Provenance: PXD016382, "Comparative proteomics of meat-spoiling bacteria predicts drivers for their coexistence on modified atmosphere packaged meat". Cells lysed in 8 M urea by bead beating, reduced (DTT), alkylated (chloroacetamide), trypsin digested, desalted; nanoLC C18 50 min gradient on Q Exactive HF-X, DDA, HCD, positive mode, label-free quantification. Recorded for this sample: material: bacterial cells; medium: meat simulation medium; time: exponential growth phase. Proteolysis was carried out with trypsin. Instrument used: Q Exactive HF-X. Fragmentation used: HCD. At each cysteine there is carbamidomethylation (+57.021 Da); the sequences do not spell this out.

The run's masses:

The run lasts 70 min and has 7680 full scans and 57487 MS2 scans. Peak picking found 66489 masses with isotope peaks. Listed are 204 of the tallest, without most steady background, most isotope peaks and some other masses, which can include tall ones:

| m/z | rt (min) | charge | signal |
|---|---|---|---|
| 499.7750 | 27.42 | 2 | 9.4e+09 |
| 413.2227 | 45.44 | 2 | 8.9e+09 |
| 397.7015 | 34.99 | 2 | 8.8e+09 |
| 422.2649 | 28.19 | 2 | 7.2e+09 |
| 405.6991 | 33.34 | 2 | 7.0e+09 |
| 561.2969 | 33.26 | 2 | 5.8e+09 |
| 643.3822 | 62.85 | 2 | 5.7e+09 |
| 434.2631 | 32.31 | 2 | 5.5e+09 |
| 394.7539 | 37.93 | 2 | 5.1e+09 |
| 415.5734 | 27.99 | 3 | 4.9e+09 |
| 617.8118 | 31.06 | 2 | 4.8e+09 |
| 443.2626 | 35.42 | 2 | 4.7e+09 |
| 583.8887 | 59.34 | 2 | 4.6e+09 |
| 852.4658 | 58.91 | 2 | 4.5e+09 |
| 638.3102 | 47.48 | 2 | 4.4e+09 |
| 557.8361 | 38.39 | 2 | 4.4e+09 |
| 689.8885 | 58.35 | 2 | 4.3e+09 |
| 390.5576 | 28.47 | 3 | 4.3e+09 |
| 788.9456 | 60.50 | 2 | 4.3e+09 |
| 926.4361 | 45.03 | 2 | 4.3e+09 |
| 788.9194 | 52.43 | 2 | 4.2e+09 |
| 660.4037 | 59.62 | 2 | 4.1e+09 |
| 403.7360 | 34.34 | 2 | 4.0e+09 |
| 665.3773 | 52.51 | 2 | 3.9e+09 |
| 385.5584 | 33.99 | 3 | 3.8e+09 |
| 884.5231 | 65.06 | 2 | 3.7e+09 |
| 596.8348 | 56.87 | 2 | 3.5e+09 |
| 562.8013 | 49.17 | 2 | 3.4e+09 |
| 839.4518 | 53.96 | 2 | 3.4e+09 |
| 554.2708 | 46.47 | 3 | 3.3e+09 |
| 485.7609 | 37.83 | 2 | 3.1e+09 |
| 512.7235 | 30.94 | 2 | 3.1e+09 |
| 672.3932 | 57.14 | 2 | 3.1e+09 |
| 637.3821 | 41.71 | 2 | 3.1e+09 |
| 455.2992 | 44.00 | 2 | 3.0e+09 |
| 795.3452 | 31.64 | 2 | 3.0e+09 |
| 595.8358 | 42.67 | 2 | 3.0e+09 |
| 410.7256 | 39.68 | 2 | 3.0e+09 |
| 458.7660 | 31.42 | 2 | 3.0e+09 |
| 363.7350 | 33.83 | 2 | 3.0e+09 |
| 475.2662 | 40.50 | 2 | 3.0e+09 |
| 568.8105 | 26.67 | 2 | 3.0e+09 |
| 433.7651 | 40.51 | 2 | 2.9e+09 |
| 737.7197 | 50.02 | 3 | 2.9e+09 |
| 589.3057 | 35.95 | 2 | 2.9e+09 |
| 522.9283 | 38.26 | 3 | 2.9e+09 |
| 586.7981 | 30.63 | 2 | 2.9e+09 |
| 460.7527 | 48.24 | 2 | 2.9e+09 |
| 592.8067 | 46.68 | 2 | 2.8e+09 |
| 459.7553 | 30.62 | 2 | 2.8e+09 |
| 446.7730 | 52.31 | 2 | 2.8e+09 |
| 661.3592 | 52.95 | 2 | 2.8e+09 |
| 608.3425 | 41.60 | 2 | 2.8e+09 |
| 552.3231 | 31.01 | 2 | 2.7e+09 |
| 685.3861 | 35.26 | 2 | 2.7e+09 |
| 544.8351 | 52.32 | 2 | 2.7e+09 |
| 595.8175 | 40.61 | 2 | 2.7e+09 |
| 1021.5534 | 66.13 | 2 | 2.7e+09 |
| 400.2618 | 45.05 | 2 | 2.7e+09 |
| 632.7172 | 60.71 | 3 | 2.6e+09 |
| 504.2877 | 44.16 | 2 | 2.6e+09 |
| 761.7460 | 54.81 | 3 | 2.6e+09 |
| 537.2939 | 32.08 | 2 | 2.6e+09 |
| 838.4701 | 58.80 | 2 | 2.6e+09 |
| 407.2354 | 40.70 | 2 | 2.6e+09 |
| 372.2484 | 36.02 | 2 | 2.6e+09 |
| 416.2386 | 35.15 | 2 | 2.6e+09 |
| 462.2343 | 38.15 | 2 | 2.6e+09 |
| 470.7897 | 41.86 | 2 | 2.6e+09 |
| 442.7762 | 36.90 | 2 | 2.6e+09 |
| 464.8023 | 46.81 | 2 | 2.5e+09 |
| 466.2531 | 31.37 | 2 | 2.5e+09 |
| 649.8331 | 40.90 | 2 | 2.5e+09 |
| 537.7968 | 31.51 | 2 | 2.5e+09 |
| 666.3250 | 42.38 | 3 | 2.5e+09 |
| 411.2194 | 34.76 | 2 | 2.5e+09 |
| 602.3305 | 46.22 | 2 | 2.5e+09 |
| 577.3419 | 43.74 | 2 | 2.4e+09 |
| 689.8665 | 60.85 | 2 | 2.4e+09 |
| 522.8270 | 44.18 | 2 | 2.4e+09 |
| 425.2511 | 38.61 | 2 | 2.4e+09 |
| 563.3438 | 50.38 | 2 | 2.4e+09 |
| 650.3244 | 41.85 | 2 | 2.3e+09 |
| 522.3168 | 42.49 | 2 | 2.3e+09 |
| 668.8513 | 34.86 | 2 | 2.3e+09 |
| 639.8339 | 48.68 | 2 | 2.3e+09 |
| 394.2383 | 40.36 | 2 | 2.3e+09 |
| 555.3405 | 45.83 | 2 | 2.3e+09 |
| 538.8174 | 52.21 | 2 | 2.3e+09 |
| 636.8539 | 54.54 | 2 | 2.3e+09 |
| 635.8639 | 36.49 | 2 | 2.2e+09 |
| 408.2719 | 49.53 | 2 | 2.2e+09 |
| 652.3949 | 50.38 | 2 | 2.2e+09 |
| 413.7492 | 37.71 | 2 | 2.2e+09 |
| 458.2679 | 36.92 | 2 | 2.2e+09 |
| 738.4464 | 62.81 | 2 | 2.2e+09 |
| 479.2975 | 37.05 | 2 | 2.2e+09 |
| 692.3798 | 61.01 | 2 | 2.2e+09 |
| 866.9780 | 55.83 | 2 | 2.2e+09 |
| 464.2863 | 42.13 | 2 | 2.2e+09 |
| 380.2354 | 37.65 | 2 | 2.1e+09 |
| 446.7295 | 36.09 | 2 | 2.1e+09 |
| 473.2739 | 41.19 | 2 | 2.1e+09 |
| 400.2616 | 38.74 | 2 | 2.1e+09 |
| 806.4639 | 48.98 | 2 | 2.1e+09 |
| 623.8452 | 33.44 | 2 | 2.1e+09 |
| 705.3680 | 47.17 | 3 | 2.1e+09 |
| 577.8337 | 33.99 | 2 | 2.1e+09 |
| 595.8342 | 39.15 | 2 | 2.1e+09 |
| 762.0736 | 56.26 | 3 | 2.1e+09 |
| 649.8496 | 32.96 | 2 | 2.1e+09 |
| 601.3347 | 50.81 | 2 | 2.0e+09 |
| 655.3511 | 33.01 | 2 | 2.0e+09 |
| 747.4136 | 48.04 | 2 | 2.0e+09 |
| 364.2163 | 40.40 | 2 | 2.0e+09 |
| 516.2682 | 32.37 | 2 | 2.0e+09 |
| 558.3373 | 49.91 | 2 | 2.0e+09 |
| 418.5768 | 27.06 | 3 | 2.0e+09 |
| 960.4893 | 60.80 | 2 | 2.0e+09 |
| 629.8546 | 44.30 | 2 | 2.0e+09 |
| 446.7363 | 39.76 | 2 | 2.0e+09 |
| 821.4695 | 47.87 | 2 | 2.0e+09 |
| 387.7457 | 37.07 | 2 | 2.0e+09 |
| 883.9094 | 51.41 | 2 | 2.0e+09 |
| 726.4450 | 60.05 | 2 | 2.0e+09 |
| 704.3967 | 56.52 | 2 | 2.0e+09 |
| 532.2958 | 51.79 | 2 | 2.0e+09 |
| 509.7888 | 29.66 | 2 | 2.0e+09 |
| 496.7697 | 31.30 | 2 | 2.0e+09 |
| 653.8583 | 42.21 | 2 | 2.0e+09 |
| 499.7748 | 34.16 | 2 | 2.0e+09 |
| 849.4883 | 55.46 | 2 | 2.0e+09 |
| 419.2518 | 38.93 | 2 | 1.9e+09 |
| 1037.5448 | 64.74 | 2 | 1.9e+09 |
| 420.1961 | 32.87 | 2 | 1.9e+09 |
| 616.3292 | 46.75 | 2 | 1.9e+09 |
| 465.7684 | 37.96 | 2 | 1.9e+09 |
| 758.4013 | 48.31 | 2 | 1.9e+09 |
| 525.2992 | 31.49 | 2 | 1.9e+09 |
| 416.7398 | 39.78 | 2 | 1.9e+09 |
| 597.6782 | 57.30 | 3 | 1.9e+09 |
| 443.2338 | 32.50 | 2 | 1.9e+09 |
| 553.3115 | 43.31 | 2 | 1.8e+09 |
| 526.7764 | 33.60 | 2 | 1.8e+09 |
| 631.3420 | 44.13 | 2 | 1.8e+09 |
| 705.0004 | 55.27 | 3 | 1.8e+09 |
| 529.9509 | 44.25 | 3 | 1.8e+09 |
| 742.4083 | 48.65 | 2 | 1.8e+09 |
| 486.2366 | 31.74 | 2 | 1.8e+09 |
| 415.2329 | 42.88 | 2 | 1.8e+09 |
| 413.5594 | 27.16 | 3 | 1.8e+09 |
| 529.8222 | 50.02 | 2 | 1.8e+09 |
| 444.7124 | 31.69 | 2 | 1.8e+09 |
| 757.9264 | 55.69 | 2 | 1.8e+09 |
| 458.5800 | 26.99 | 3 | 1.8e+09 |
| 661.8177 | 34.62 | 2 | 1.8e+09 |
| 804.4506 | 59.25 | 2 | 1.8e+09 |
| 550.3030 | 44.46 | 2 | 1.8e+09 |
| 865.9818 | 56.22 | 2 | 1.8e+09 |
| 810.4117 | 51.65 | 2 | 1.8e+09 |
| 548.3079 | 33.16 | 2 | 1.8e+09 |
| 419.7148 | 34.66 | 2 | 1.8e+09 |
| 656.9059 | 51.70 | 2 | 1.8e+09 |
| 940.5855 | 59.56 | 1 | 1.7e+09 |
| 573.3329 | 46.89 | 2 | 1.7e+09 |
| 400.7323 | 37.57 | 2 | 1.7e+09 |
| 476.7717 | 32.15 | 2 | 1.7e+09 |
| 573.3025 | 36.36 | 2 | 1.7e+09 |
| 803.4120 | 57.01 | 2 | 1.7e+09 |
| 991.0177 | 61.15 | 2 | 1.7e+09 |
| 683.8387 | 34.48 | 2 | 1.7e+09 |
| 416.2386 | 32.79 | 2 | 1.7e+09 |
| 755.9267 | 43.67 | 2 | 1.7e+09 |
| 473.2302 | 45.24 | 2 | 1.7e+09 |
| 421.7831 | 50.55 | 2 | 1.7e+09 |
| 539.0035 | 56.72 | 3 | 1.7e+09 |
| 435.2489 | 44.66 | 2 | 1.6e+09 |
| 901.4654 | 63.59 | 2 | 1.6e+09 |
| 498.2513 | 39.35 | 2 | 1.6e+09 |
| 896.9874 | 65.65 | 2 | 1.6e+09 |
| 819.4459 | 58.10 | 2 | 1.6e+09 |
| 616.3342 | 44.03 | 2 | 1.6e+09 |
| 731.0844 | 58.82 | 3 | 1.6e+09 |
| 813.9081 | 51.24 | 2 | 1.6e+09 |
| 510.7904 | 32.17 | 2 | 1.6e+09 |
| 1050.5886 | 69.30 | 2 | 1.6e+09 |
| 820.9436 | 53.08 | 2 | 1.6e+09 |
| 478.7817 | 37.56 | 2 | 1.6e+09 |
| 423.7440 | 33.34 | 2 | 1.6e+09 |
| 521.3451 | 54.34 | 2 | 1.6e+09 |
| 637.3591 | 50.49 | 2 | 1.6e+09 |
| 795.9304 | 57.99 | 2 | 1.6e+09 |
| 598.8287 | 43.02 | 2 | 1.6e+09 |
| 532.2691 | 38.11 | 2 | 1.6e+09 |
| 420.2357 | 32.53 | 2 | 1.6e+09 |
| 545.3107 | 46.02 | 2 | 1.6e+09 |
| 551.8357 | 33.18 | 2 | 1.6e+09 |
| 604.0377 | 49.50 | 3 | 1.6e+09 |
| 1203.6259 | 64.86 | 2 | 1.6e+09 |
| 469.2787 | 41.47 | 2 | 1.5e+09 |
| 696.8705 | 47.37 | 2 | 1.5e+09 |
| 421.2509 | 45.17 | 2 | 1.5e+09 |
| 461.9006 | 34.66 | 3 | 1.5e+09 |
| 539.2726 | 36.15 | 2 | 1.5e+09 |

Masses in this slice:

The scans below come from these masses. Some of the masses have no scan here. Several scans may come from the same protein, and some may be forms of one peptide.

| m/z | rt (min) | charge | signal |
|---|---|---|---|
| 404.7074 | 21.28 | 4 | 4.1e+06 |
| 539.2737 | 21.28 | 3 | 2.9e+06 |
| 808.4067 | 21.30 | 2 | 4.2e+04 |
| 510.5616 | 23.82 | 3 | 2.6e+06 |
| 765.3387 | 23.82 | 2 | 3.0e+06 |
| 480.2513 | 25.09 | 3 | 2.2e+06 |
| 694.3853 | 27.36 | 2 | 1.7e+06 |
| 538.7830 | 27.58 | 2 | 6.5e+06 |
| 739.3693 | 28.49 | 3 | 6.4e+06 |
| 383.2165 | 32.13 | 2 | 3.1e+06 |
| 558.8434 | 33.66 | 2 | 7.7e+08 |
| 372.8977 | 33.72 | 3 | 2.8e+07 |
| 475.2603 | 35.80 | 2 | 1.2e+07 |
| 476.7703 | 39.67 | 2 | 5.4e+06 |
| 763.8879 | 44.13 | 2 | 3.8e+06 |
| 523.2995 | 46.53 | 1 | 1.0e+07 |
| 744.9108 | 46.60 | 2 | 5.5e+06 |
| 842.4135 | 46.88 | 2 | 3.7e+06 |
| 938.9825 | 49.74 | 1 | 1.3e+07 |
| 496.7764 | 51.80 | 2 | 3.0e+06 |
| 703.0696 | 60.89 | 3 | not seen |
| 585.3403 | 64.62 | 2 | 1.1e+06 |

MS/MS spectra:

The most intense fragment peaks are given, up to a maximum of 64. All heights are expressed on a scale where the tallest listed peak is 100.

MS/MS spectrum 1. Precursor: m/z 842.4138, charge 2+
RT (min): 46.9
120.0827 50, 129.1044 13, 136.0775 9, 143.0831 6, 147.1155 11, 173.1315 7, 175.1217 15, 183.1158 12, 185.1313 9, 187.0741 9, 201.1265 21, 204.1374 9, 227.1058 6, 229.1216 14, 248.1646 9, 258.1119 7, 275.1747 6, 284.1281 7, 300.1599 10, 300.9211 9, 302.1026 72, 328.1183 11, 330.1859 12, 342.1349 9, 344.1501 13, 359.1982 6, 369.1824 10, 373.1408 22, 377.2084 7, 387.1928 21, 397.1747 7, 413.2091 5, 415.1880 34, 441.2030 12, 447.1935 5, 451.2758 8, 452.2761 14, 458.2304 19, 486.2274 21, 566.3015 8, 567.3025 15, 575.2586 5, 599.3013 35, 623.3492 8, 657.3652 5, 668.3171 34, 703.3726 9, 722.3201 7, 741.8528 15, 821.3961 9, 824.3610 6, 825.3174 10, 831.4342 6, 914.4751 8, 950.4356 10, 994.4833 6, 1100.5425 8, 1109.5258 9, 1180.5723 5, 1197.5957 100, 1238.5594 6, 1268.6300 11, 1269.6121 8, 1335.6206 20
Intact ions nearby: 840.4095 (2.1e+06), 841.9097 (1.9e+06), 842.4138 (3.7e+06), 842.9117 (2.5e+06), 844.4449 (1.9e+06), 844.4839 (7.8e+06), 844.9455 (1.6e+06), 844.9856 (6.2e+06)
Fragment annotation:
  120.0827 immonium F
  129.1044 y(1)-H2O
  136.0775 immonium Y
  147.1155 y(1)
  185.1313 int. LA
  187.0741 b(2)
  201.1265 int. DL-CO
  229.1216 int. DL
  248.1646 y(2)
  284.1281 int. PGE
  300.1599 int. DLA
  302.1026 b(3)
  344.1501 int. DDL
  359.1982 y(3)-H2O
  377.2084 y(3)
  387.1928 a(4)
  397.1747 b(4)-H2O
  415.1880 b(4)
  447.1935 int. PGEY
  458.2304 a(5)
  486.2274 b(5)
  575.2586 int. PGEYQ
  599.3013 y(10)++
  623.3492 y(5)
  722.3201 int. PGEYQF
  914.4751 y(7)
  1100.5425 y(9)
  1180.5723 y(10)-NH3
  1197.5957 y(10)
  1268.6300 y(11)
Likeliest peptide: ADDLAPGEYQFVETK isolated at M+1 - 99%

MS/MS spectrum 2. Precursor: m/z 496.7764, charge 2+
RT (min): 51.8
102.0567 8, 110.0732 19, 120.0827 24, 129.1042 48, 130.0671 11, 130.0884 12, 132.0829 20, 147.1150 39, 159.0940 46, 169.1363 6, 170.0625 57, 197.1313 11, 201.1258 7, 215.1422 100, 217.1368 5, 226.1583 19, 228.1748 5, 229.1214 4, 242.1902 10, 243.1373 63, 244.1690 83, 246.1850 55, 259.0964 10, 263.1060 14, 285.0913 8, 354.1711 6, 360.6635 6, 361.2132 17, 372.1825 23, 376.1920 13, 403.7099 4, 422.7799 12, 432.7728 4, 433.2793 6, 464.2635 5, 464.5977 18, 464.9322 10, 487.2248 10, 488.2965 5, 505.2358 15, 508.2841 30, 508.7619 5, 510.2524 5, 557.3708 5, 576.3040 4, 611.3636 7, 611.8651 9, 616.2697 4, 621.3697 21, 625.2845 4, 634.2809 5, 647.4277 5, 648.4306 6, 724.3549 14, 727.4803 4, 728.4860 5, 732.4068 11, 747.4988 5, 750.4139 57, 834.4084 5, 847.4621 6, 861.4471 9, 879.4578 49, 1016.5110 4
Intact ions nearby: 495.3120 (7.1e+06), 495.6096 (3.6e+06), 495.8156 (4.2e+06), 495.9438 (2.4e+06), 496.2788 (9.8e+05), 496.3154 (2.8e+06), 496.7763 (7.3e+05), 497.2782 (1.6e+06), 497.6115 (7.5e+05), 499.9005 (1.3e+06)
Fragment annotation:
  102.0567 immonium E
  120.0827 immonium F
  129.1042 y(1)-H2O
  130.0884 y(1)-NH3
  147.1150 y(1)
  215.1422 a(2)
  228.1748 y(2)-H2O
  243.1373 b(2)
  246.1850 y(2)
  259.0964 int. EE
  263.1060 int. FD
  354.1711 b(3)-H2O
  361.2132 y(3)
  372.1825 b(3)
  376.1920 int. IFD
  505.2358 int. EIFD
  508.2841 y(4)
  621.3697 y(5)
  732.4068 y(6)-H2O
  750.4139 y(6)
  861.4471 y(7)-H2O
  879.4578 y(7)
Likeliest peptide: IEEIFDVK - 99%

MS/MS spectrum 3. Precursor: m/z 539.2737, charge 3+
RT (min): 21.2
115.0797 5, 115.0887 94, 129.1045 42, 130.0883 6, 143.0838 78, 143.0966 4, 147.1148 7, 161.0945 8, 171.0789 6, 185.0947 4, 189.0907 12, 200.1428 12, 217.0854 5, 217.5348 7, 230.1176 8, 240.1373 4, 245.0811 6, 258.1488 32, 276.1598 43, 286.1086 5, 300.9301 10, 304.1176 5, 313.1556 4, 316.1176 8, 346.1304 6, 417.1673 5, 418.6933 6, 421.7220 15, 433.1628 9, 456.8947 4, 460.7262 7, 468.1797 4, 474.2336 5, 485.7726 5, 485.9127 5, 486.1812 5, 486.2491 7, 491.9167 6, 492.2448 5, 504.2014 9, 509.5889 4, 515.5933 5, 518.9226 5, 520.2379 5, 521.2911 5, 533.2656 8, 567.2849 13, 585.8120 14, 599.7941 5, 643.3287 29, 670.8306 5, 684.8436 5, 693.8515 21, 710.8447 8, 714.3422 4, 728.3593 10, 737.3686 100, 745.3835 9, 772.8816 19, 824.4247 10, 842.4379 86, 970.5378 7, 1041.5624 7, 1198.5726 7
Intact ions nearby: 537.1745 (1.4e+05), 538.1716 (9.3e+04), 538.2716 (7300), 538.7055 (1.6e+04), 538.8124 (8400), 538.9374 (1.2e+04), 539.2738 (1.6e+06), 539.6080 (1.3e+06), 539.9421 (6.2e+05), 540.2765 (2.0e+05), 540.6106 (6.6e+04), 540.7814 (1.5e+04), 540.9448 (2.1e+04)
Fragment annotation:
  115.0887 a(2)
  129.1045 y(1)-H2O
  130.0883 y(1)-NH3
  143.0838 b(2)
  147.1148 y(1)
  161.0945 int. ST-CO
  171.0789 int. ST-H2O
  189.0907 int. ST
  200.1428 int. AK
  217.0854 int. TD
  230.1176 b(3)
  245.0811 int. DE
  258.1488 y(2)-H2O
  276.1598 y(2)
  286.1086 int. STD-H2O
  304.1176 int. STD
  313.1556 b(4)-H2O
  316.1176 int. DEA
  346.1304 int. TDE
  417.1673 int. TDEA
  421.7220 y(7)++
  433.1628 int. STDE
  485.7726 y(8)++
  491.9167 y(13)+++
  515.5933 y(14)+++
  520.2379 y(4)
  521.2911 y(9)++
  533.2656 parent-H2O+++
  567.2849 int. PPKED
  585.8120 y(10)++
  643.3287 y(11)++
  670.8306 b(13)++
  684.8436 y(12)-H2O++
  693.8515 y(12)++
  728.3593 y(6)-NH3
  737.3686 y(13)++
  745.3835 y(6)
  772.8816 y(14)++
  824.4247 y(7)-H2O
  842.4379 y(7)
  970.5378 y(8)
Likeliest peptide: AASTDEAKPPKEDEK - 99%

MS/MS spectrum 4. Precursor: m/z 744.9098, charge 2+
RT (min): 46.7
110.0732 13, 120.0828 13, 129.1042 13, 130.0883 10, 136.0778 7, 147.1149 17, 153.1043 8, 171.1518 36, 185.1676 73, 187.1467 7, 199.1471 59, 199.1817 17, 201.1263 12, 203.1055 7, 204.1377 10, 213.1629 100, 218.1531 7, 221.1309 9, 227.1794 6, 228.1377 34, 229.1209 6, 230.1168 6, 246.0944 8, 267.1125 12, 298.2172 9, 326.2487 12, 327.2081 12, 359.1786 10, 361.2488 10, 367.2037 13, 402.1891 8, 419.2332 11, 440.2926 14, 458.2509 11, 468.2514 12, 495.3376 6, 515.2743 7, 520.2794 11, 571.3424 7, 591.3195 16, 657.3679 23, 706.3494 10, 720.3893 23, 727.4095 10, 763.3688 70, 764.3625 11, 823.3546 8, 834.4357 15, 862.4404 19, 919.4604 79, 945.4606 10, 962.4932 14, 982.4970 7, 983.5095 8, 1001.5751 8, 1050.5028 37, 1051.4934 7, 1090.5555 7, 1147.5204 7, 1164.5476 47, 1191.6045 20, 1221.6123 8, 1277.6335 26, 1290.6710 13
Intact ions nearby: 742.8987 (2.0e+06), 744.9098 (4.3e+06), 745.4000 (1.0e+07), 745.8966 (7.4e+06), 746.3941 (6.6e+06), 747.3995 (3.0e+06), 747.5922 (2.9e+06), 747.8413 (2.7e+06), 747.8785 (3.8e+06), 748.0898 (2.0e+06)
Fragment annotation:
  129.1042 y(1)-H2O
  130.0883 y(1)-NH3
  147.1149 y(1)
  171.1518 a(2)
  199.1471 b(2)
  298.2172 b(3)
  361.2488 y(3)
  720.3893 y(6)
  834.4357 y(7)
  945.4606 y(8)-NH3
  962.4932 y(8)
  1090.5555 y(9)
  1191.6045 y(10)
  1290.6710 y(11)
Likeliest peptide: VVVTQQNPMMTLK - 99%
Likely co-fragmented peptide: IVINMGVGDATSNAK/2 at m/z 745.40, with b(2) 213.1629, y(2) 218.1531, b(3) 326.2487, y(4) 419.2332, b(4) 440.2926, y(5) 520.2794, y(6) 591.3195, y(7) 706.3494, y(8) 763.3688, y(9) 862.4404, y(10) 919.4604, y(11) 1050.5028, y(12) 1164.5476, y(13) 1277.6335

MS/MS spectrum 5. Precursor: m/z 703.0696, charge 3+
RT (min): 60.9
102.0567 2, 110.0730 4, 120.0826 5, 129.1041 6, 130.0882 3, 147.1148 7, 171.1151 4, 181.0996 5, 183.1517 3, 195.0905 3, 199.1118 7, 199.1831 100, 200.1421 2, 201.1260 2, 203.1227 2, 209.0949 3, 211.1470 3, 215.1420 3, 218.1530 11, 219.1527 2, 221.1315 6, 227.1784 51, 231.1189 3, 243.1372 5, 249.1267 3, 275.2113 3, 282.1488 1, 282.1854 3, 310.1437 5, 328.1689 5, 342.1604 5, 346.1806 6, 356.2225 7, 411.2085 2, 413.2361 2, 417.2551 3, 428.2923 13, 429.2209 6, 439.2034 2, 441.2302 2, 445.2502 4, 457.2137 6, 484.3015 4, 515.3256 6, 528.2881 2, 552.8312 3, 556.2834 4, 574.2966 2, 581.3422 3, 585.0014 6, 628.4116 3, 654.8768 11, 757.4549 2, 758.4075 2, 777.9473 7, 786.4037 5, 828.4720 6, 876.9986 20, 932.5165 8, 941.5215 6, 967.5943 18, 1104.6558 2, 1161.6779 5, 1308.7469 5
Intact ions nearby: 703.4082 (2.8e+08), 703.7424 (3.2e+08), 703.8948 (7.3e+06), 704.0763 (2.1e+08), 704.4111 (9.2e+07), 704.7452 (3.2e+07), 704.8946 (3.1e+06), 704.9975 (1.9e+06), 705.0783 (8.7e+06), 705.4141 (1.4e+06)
Fragment annotation: none made
Likeliest peptide: no confident match

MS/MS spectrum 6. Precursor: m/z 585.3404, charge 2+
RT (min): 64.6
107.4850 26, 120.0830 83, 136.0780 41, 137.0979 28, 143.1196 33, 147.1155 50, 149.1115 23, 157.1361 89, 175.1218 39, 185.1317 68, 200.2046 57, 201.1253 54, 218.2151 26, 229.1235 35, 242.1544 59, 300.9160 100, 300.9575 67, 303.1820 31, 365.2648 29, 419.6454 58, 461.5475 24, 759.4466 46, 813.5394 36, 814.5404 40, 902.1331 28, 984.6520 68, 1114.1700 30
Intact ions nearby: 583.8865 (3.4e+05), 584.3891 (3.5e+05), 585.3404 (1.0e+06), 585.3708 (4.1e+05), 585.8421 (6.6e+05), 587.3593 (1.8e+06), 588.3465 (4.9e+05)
Fragment annotation: none made
Likeliest peptide: not identified

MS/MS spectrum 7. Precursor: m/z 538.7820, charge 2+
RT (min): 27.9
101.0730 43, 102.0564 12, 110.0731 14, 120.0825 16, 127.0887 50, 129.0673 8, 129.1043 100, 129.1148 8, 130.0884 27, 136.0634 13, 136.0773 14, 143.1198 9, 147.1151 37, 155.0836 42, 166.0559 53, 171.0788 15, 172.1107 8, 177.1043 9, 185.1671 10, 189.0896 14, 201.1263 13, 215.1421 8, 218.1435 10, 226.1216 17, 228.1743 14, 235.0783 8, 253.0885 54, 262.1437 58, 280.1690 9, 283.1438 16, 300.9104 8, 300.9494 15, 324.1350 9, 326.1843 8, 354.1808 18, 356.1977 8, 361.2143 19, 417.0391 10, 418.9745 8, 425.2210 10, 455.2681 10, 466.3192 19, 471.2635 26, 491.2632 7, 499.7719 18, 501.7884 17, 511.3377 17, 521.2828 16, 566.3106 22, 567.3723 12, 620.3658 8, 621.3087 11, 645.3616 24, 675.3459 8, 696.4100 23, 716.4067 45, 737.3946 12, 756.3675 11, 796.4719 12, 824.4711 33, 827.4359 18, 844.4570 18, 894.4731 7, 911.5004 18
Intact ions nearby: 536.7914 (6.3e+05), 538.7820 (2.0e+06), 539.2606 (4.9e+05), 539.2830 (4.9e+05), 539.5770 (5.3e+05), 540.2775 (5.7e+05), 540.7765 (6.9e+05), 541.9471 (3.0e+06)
Fragment annotation:
  101.0730 immonium Q
  102.0564 immonium E
  129.1148 a(1)
  166.0559 y(1)
  189.0896 y(2)-CH4SO
  235.0783 y(2)-H2O
  253.0885 y(2)
  466.3192 b(4)
  567.3723 b(5)
  696.4100 b(6)
  796.4719 a(7)
  824.4711 b(7)
  894.4731 b(8)-NH3
  911.5004 b(8)
Likeliest peptide: RPVITEQSM(ox) - 99%

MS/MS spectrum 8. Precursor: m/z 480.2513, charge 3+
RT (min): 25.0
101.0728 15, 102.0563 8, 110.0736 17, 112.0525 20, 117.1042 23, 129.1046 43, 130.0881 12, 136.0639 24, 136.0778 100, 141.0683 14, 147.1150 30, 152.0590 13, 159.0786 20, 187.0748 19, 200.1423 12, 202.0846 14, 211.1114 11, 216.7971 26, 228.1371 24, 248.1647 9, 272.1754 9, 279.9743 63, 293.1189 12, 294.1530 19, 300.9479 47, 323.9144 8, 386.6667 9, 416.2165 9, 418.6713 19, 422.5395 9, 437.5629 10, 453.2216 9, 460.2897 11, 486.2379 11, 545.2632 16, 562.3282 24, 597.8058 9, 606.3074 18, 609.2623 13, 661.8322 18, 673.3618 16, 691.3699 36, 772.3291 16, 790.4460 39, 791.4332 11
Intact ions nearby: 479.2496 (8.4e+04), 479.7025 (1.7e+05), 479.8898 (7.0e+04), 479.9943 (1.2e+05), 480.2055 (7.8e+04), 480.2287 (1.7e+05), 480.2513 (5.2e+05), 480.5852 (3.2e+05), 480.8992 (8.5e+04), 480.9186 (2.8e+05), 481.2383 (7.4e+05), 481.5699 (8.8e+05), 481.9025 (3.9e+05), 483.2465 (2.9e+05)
Fragment annotation:
  101.0728 immonium Q
  102.0563 immonium E
  129.1046 y(1)-H2O
  130.0881 y(1)-NH3
  136.0778 immonium Y
  147.1150 y(1)
  200.1423 a(2)
  211.1114 b(2)-NH3
  228.1371 b(2)
  248.1647 y(2)
  486.2379 b(5)
  562.3282 y(5)
  606.3074 y(11)++
  673.3618 y(6)-H2O
  691.3699 y(6)
  790.4460 y(7)
Likeliest peptide: VQSNGYVEADKTK - 99%

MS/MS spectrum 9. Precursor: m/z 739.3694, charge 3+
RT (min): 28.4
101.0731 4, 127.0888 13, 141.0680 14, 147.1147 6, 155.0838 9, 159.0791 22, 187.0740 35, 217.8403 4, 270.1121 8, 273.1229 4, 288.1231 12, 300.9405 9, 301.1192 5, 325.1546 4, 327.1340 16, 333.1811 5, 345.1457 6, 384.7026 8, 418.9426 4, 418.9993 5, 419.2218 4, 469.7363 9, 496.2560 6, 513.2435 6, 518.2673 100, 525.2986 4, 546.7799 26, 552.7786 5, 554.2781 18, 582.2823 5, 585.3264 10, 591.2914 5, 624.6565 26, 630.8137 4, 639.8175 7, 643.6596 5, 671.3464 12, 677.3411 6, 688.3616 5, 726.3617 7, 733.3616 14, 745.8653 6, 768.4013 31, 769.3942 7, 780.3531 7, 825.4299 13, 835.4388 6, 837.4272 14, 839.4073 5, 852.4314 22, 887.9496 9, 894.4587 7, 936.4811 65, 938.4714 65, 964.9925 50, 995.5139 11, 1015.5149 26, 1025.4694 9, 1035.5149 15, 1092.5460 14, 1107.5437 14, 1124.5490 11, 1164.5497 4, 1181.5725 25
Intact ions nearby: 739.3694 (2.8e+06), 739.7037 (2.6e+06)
Fragment annotation: none made
Likeliest peptide: none found

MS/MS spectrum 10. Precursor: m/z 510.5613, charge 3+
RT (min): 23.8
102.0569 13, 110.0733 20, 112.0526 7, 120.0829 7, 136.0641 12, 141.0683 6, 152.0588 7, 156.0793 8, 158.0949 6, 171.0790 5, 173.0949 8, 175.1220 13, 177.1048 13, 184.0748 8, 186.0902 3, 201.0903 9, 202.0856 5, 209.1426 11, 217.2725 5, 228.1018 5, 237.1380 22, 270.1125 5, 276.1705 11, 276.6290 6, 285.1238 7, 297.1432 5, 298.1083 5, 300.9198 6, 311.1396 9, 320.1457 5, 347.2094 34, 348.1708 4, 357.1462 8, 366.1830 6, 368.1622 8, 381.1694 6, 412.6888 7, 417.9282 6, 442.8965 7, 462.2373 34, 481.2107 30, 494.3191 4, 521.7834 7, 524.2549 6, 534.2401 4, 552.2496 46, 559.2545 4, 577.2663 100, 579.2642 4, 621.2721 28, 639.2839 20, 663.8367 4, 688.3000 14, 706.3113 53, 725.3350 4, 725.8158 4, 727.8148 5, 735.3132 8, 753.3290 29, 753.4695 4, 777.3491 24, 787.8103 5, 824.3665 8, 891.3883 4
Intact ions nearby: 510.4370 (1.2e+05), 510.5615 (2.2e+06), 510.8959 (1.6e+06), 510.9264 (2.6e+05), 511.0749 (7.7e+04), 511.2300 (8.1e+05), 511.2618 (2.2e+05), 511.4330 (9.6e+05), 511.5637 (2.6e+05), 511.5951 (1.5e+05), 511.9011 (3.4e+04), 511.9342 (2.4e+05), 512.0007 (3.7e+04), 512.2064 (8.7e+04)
Fragment annotation:
  102.0569 immonium E
  110.0733 immonium H
  158.0949 y(1)-NH3
  173.0949 int. AT
  175.1220 y(1)
  184.0748 int. SN-H2O
  186.0902 int. NA
  201.0903 int. AE
  202.0856 int. SN
  209.1426 a(2)
  237.1380 b(2)
  276.1705 y(2)
  276.6290 b(5)++
  311.1396 b(6)-H2O++
  320.1457 b(6)++
  347.2094 y(3)
  348.1708 b(3)-H2O
  366.1830 b(3)
  368.1622 b(7)-H2O++
  412.6888 b(8)++
  462.2373 y(4)
  481.2107 b(4)
  524.2549 a(5)
  534.2401 b(5)-H2O
  552.2496 b(5)
  559.2545 y(5)-H2O
  577.2663 y(5)
  621.2721 b(6)-H2O
  639.2839 b(6)
  688.3000 y(6)-H2O
  706.3113 y(6)
  725.3350 a(7)
  735.3132 b(7)-H2O
  753.3290 b(7)
  777.3491 y(7)
  824.3665 b(8)
  891.3883 y(8)
Likeliest peptide: HVEDASNAEDDATR - 99%

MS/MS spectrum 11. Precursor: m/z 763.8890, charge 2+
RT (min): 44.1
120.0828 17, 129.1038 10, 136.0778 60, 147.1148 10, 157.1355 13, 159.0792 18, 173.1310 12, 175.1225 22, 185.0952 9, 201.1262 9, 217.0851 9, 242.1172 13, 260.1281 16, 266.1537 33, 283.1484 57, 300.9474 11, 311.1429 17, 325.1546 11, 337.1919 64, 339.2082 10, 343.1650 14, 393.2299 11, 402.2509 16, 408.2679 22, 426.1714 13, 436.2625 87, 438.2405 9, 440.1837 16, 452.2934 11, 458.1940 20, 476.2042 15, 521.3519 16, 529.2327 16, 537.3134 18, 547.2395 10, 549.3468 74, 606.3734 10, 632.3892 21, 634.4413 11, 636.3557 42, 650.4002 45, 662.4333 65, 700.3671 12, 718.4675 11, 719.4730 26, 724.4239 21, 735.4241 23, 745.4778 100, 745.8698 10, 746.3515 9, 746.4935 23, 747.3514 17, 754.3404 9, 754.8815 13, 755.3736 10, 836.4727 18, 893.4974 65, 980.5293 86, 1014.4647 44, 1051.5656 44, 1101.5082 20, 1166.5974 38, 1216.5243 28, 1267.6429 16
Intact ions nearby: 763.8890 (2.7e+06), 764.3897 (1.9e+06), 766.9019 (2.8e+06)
Fragment annotation:
  120.0828 immonium F
  159.0792 b(2)
  175.1225 y(1)
  242.1172 b(3)-H2O
  260.1281 b(3)
  343.1650 b(4)-H2O
  402.2509 y(4)
  458.1940 b(5)-H2O
  476.2042 b(5)
  529.2327 b(6)-H2O
  547.2395 b(6)
  636.3557 y(6)
  735.4241 y(7)
  754.8815 parent-H2O++
  755.3736 parent-NH3++
  836.4727 y(8)
  893.4974 y(9)
  980.5293 y(10)
  1051.5656 y(11)
  1166.5974 y(12)
  1267.6429 y(13)
Likeliest peptide: TGTTDASGTVSFGGLR - 99%

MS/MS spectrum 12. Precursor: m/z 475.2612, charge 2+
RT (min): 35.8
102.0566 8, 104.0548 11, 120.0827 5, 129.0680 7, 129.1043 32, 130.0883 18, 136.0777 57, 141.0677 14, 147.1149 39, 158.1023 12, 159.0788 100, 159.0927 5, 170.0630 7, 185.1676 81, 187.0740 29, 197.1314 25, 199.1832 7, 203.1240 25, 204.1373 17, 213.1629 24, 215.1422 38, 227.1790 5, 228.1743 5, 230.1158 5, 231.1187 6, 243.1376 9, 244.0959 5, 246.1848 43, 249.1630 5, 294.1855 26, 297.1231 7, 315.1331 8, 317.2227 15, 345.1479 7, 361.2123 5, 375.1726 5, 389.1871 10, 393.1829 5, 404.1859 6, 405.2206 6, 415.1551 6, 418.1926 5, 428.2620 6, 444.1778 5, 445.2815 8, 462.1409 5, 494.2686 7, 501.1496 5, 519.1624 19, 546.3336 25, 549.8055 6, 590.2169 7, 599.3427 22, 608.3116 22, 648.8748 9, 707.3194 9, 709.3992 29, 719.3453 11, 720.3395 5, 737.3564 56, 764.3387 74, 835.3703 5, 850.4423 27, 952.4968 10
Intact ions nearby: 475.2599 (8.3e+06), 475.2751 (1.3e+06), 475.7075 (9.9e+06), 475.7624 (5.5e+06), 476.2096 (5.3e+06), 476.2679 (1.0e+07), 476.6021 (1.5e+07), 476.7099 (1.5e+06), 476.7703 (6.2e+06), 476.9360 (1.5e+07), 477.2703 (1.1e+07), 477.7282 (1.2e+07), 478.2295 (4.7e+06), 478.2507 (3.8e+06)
Fragment annotation:
  102.0566 immonium E
  120.0827 immonium F
  129.1043 y(1)-H2O
  130.0883 y(1)-NH3
  147.1149 y(1)
  185.1676 a(2)
  213.1629 b(2)
  294.1855 y(2)
  297.1231 int. ENA-H2O
  315.1331 int. ENA
  405.2206 y(3)-H2O
  444.1778 int. ENAE
  494.2686 y(4)
  608.3116 y(5)
  719.3453 y(6)-H2O
  737.3564 y(6)
  850.4423 y(7)
Likeliest peptide: VLENAEFK - 99%

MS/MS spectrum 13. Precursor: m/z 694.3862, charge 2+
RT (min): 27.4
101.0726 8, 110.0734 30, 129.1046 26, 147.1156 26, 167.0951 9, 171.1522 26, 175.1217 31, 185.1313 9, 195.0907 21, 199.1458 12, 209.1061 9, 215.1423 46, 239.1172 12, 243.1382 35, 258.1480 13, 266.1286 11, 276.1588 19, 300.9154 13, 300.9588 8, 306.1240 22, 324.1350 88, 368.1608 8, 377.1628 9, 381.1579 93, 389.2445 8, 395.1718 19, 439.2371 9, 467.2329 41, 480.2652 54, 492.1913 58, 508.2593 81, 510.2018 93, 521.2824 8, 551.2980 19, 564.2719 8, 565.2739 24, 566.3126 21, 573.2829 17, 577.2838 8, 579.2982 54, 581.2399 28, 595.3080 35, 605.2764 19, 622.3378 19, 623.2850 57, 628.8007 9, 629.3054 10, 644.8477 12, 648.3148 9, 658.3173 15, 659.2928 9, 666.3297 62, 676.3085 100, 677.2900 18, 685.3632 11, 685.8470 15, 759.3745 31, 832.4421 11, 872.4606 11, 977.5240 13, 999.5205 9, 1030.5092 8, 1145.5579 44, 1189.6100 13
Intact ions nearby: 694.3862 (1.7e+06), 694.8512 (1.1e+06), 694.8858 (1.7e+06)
Fragment annotation:
  129.1046 y(1)-H2O
  147.1156 y(1)
  171.1522 a(2)
  199.1458 b(2)
  258.1480 y(2)-H2O
  276.1588 y(2)
  389.2445 y(3)
  595.3080 y(10)++
  644.8477 y(11)++
  685.3632 parent-H2O++
  832.4421 y(7)
  999.5205 b(9)
  1189.6100 y(10)
Likeliest peptide: VVNDKNETVIEK - 90%

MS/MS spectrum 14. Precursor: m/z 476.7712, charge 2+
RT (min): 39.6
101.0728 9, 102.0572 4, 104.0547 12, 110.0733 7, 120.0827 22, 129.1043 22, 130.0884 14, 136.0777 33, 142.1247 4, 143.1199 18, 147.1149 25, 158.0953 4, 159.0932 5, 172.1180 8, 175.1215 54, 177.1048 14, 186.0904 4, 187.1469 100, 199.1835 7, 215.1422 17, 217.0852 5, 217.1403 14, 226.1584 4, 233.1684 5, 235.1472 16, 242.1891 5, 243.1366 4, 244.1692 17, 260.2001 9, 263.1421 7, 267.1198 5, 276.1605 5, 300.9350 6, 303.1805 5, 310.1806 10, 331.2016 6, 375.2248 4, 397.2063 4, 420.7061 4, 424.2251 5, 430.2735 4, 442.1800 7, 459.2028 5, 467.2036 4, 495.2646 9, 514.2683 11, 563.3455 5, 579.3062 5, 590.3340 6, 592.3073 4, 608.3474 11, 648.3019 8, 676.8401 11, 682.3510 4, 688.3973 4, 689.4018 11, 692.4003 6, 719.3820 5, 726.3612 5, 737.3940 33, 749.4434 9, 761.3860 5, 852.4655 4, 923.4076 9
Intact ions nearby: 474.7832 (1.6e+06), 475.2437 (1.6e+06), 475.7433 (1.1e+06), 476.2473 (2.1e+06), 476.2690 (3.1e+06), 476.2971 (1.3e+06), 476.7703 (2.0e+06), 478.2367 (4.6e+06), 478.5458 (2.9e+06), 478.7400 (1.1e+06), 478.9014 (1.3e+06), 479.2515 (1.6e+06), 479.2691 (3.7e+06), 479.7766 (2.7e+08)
Fragment annotation:
  102.0572 immonium E
  129.1043 y(1)-H2O
  130.0884 y(1)-NH3
  136.0777 immonium Y
  147.1149 y(1)
  187.1469 a(2)
  215.1422 b(2)
  310.1806 y(2)
  424.2251 y(3)
  495.2646 y(4)
  608.3474 y(5)
  719.3820 y(6)-H2O
  737.3940 y(6)
Likeliest peptide: TIELANYK isolated at M+1 - 99%

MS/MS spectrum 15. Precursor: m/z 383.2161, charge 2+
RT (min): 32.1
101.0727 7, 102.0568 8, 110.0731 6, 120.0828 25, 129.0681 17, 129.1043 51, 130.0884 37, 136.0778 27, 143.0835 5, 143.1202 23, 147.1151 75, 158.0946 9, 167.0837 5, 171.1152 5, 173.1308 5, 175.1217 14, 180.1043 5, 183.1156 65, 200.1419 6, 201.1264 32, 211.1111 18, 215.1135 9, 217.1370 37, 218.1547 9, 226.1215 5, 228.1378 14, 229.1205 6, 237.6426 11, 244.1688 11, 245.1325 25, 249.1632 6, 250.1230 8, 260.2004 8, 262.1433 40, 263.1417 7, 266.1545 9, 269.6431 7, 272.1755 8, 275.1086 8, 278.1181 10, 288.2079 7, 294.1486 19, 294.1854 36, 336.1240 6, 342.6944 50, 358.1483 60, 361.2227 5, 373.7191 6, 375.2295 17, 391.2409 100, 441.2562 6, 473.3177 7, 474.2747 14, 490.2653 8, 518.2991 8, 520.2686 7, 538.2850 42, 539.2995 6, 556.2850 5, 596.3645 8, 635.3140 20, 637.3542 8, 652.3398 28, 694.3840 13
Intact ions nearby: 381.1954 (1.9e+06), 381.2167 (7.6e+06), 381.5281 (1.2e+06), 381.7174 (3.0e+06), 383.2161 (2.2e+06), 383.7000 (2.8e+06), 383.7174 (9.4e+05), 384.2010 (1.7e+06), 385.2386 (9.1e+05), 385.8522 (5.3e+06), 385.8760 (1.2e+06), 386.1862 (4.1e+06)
Fragment annotation:
  101.0727 a(2)
  129.0681 b(2)
  129.1043 y(1)-H2O
  130.0884 y(1)-NH3
  136.0778 immonium Y
  147.1151 y(1)
  260.2004 y(2)
  637.3542 y(5)
  694.3840 y(6)
Likeliest peptide: AGDYVIK - 50%

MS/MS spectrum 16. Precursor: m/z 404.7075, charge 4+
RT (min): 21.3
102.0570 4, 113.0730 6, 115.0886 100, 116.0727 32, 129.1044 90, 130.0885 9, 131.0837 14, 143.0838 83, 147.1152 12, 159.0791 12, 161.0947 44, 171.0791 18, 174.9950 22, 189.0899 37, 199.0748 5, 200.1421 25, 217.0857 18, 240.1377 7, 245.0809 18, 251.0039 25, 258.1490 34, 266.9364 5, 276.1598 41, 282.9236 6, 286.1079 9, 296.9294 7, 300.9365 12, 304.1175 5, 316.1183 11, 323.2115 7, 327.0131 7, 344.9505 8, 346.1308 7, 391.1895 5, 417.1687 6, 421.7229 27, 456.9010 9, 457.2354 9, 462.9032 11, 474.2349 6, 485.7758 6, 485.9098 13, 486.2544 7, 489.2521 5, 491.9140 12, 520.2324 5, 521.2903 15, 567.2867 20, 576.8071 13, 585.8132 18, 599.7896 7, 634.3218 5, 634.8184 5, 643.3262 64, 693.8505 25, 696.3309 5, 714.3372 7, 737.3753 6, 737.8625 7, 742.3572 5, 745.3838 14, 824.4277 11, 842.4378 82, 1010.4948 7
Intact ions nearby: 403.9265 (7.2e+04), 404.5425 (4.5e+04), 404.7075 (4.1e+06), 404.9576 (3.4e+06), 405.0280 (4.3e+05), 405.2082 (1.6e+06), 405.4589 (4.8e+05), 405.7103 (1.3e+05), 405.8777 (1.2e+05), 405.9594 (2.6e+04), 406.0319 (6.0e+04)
The same neutral mass as scan 3, in a different charge state and at about the same time. The peaks in common include scan 3's y(7)++, y(8)++, y(9)++, y(10)++, y(11)++, y(12)++, y(13)++ and y(13)+++.
Fragment annotation:
  102.0570 immonium E
  115.0886 a(2)
  129.1044 y(1)-H2O
  130.0885 y(1)-NH3
  131.0837 int. AS-CO
  143.0838 b(2)
  147.1152 y(1)
  159.0791 int. AS
  161.0947 int. ST-CO
  171.0791 int. ST-H2O
  189.0899 int. ST
  199.0748 int. TD-H2O
  200.1421 int. AK
  217.0857 int. TD
  245.0809 int. DE
  258.1490 y(2)-H2O
  276.1598 y(2)
  286.1079 int. STD-H2O
  304.1175 int. STD
  316.1183 int. DEA
  323.2115 int. KPP
  346.1308 int. TDE
  391.1895 y(3)
  417.1687 int. TDEA
  421.7229 y(7)++
  462.9032 y(12)+++
  485.7758 y(8)++
  491.9140 y(13)+++
  520.2324 y(4)
  521.2903 y(9)++
  567.2867 int. PPKED
  576.8071 y(10)-H2O++
  585.8132 y(10)++
  634.3218 y(11)-H2O++
  634.8184 y(11)-NH3++
  643.3262 y(11)++
  693.8505 y(12)++
  696.3309 int. PPKEDE
  737.3753 y(13)++
  745.3838 y(6)
  824.4277 y(7)-H2O
  842.4378 y(7)
Likeliest peptide: AASTDEAKPPKEDEK - 99%

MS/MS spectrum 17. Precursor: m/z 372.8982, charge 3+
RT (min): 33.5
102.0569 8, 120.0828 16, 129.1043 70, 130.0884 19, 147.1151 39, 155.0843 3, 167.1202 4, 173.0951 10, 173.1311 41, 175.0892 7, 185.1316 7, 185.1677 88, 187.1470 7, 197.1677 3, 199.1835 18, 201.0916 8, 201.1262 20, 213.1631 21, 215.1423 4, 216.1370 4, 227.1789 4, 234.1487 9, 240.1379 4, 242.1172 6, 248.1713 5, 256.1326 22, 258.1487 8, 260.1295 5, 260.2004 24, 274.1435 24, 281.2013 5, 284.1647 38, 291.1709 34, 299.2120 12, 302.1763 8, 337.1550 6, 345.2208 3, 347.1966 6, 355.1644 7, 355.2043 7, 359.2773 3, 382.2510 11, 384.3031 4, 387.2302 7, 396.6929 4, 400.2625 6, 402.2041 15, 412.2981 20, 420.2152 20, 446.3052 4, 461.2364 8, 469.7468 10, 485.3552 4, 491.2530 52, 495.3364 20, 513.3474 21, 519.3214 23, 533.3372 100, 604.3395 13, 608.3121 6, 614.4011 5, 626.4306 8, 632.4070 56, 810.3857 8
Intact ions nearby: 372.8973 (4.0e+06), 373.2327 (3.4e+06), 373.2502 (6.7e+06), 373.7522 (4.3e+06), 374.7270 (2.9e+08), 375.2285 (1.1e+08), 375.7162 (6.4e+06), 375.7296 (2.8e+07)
Fragment annotation:
  102.0569 immonium E
  129.1043 y(1)-H2O
  130.0884 y(1)-NH3
  147.1151 y(1)
  216.1370 y(2)-H2O
  234.1487 y(2)
  248.1713 b(5)-H2O++
  274.1435 y(3)-NH3
  281.2013 b(3)-H2O
  291.1709 y(3)
  299.2120 b(3)
  384.3031 a(4)
  402.2041 y(4)-H2O
  412.2981 b(4)
  420.2152 y(4)
  485.3552 a(5)
  491.2530 y(5)
  495.3364 b(5)-H2O
  513.3474 b(5)
  604.3395 y(6)
  626.4306 b(6)
Likeliest peptide: KAVITLAEGSK - 99%

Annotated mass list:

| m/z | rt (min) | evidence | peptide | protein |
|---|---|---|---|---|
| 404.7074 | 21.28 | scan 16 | AASTDEAKPPKEDEK | Gram-positive cocci surface proteins LPxTG domain-containing protein (A0A291BXI3) |
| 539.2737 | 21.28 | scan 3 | AASTDEAKPPKEDEK | Gram-positive cocci surface proteins LPxTG domain-containing protein (A0A291BXI3) |
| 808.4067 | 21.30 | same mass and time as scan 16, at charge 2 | AASTDEAKPPKEDEK | Gram-positive cocci surface proteins LPxTG domain-containing protein (A0A291BXI3) |
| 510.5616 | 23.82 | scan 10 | HVEDASNAEDDATR | tilS |
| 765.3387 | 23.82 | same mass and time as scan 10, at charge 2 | HVEDASNAEDDATR | tilS |
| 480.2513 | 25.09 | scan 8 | VQSNGYVEADKTK | Gram-positive cocci surface proteins LPxTG domain-containing protein (A0A291BXI3) |
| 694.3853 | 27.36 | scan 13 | VVNDKNETVIEK | Gram-positive cocci surface proteins LPxTG domain-containing protein (A0A291BXI3) |
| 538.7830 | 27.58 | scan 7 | RPVITEQSM(ox) | rplW |
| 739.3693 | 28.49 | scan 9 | unknown | - |
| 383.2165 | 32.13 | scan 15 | AGDYVIK (only a guess) | Gram-positive cocci surface proteins LPxTG domain-containing protein (A0A291BXI3), if the peptide is right |
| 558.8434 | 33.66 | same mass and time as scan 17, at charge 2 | KAVITLAEGSK | rplW |
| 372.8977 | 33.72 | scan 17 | KAVITLAEGSK | rplW |
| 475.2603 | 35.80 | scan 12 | VLENAEFK | Gram-positive cocci surface proteins LPxTG domain-containing protein (A0A291BXI3) |
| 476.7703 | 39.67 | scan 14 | TIELANYK isolated at M+1 | Gram-positive cocci surface proteins LPxTG domain-containing protein (A0A291BXI3) |
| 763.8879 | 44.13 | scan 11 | TGTTDASGTVSFGGLR | Gram-positive cocci surface proteins LPxTG domain-containing protein (A0A291BXI3) |
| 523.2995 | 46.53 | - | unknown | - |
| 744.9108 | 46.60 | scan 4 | VVVTQQNPMMTLK | Gram-positive cocci surface proteins LPxTG domain-containing protein (A0A291BXI3) |
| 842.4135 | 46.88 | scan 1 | ADDLAPGEYQFVETK isolated at M+1 | Gram-positive cocci surface proteins LPxTG domain-containing protein (A0A291BXI3) |
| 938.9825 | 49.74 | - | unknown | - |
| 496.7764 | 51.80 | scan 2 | IEEIFDVK | rplW |
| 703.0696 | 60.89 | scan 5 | unknown | - |
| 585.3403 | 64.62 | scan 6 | unknown | - |

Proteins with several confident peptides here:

- Scans 1, 3, 4, 8, 11, 12, 13, 14 and 16: 8 peptides of Gram-positive cocci surface proteins LPxTG domain-containing protein (CNY62_05655, A0A291BXI3). These scans cover residues 194-208, 1017-1029, 1150-1165, 1194-1206, 1910-1924, 1982-1993, 2047-2054 and 2256-2263 of its 2998 residues. Scan 15 may belong here too.
- Scans 2, 7 and 17: 3 peptides of Large ribosomal subunit protein uL23 (rplW, A0A1D2LV84). These scans cover residues 9-17, 42-49 and 77-87 of its 94 residues.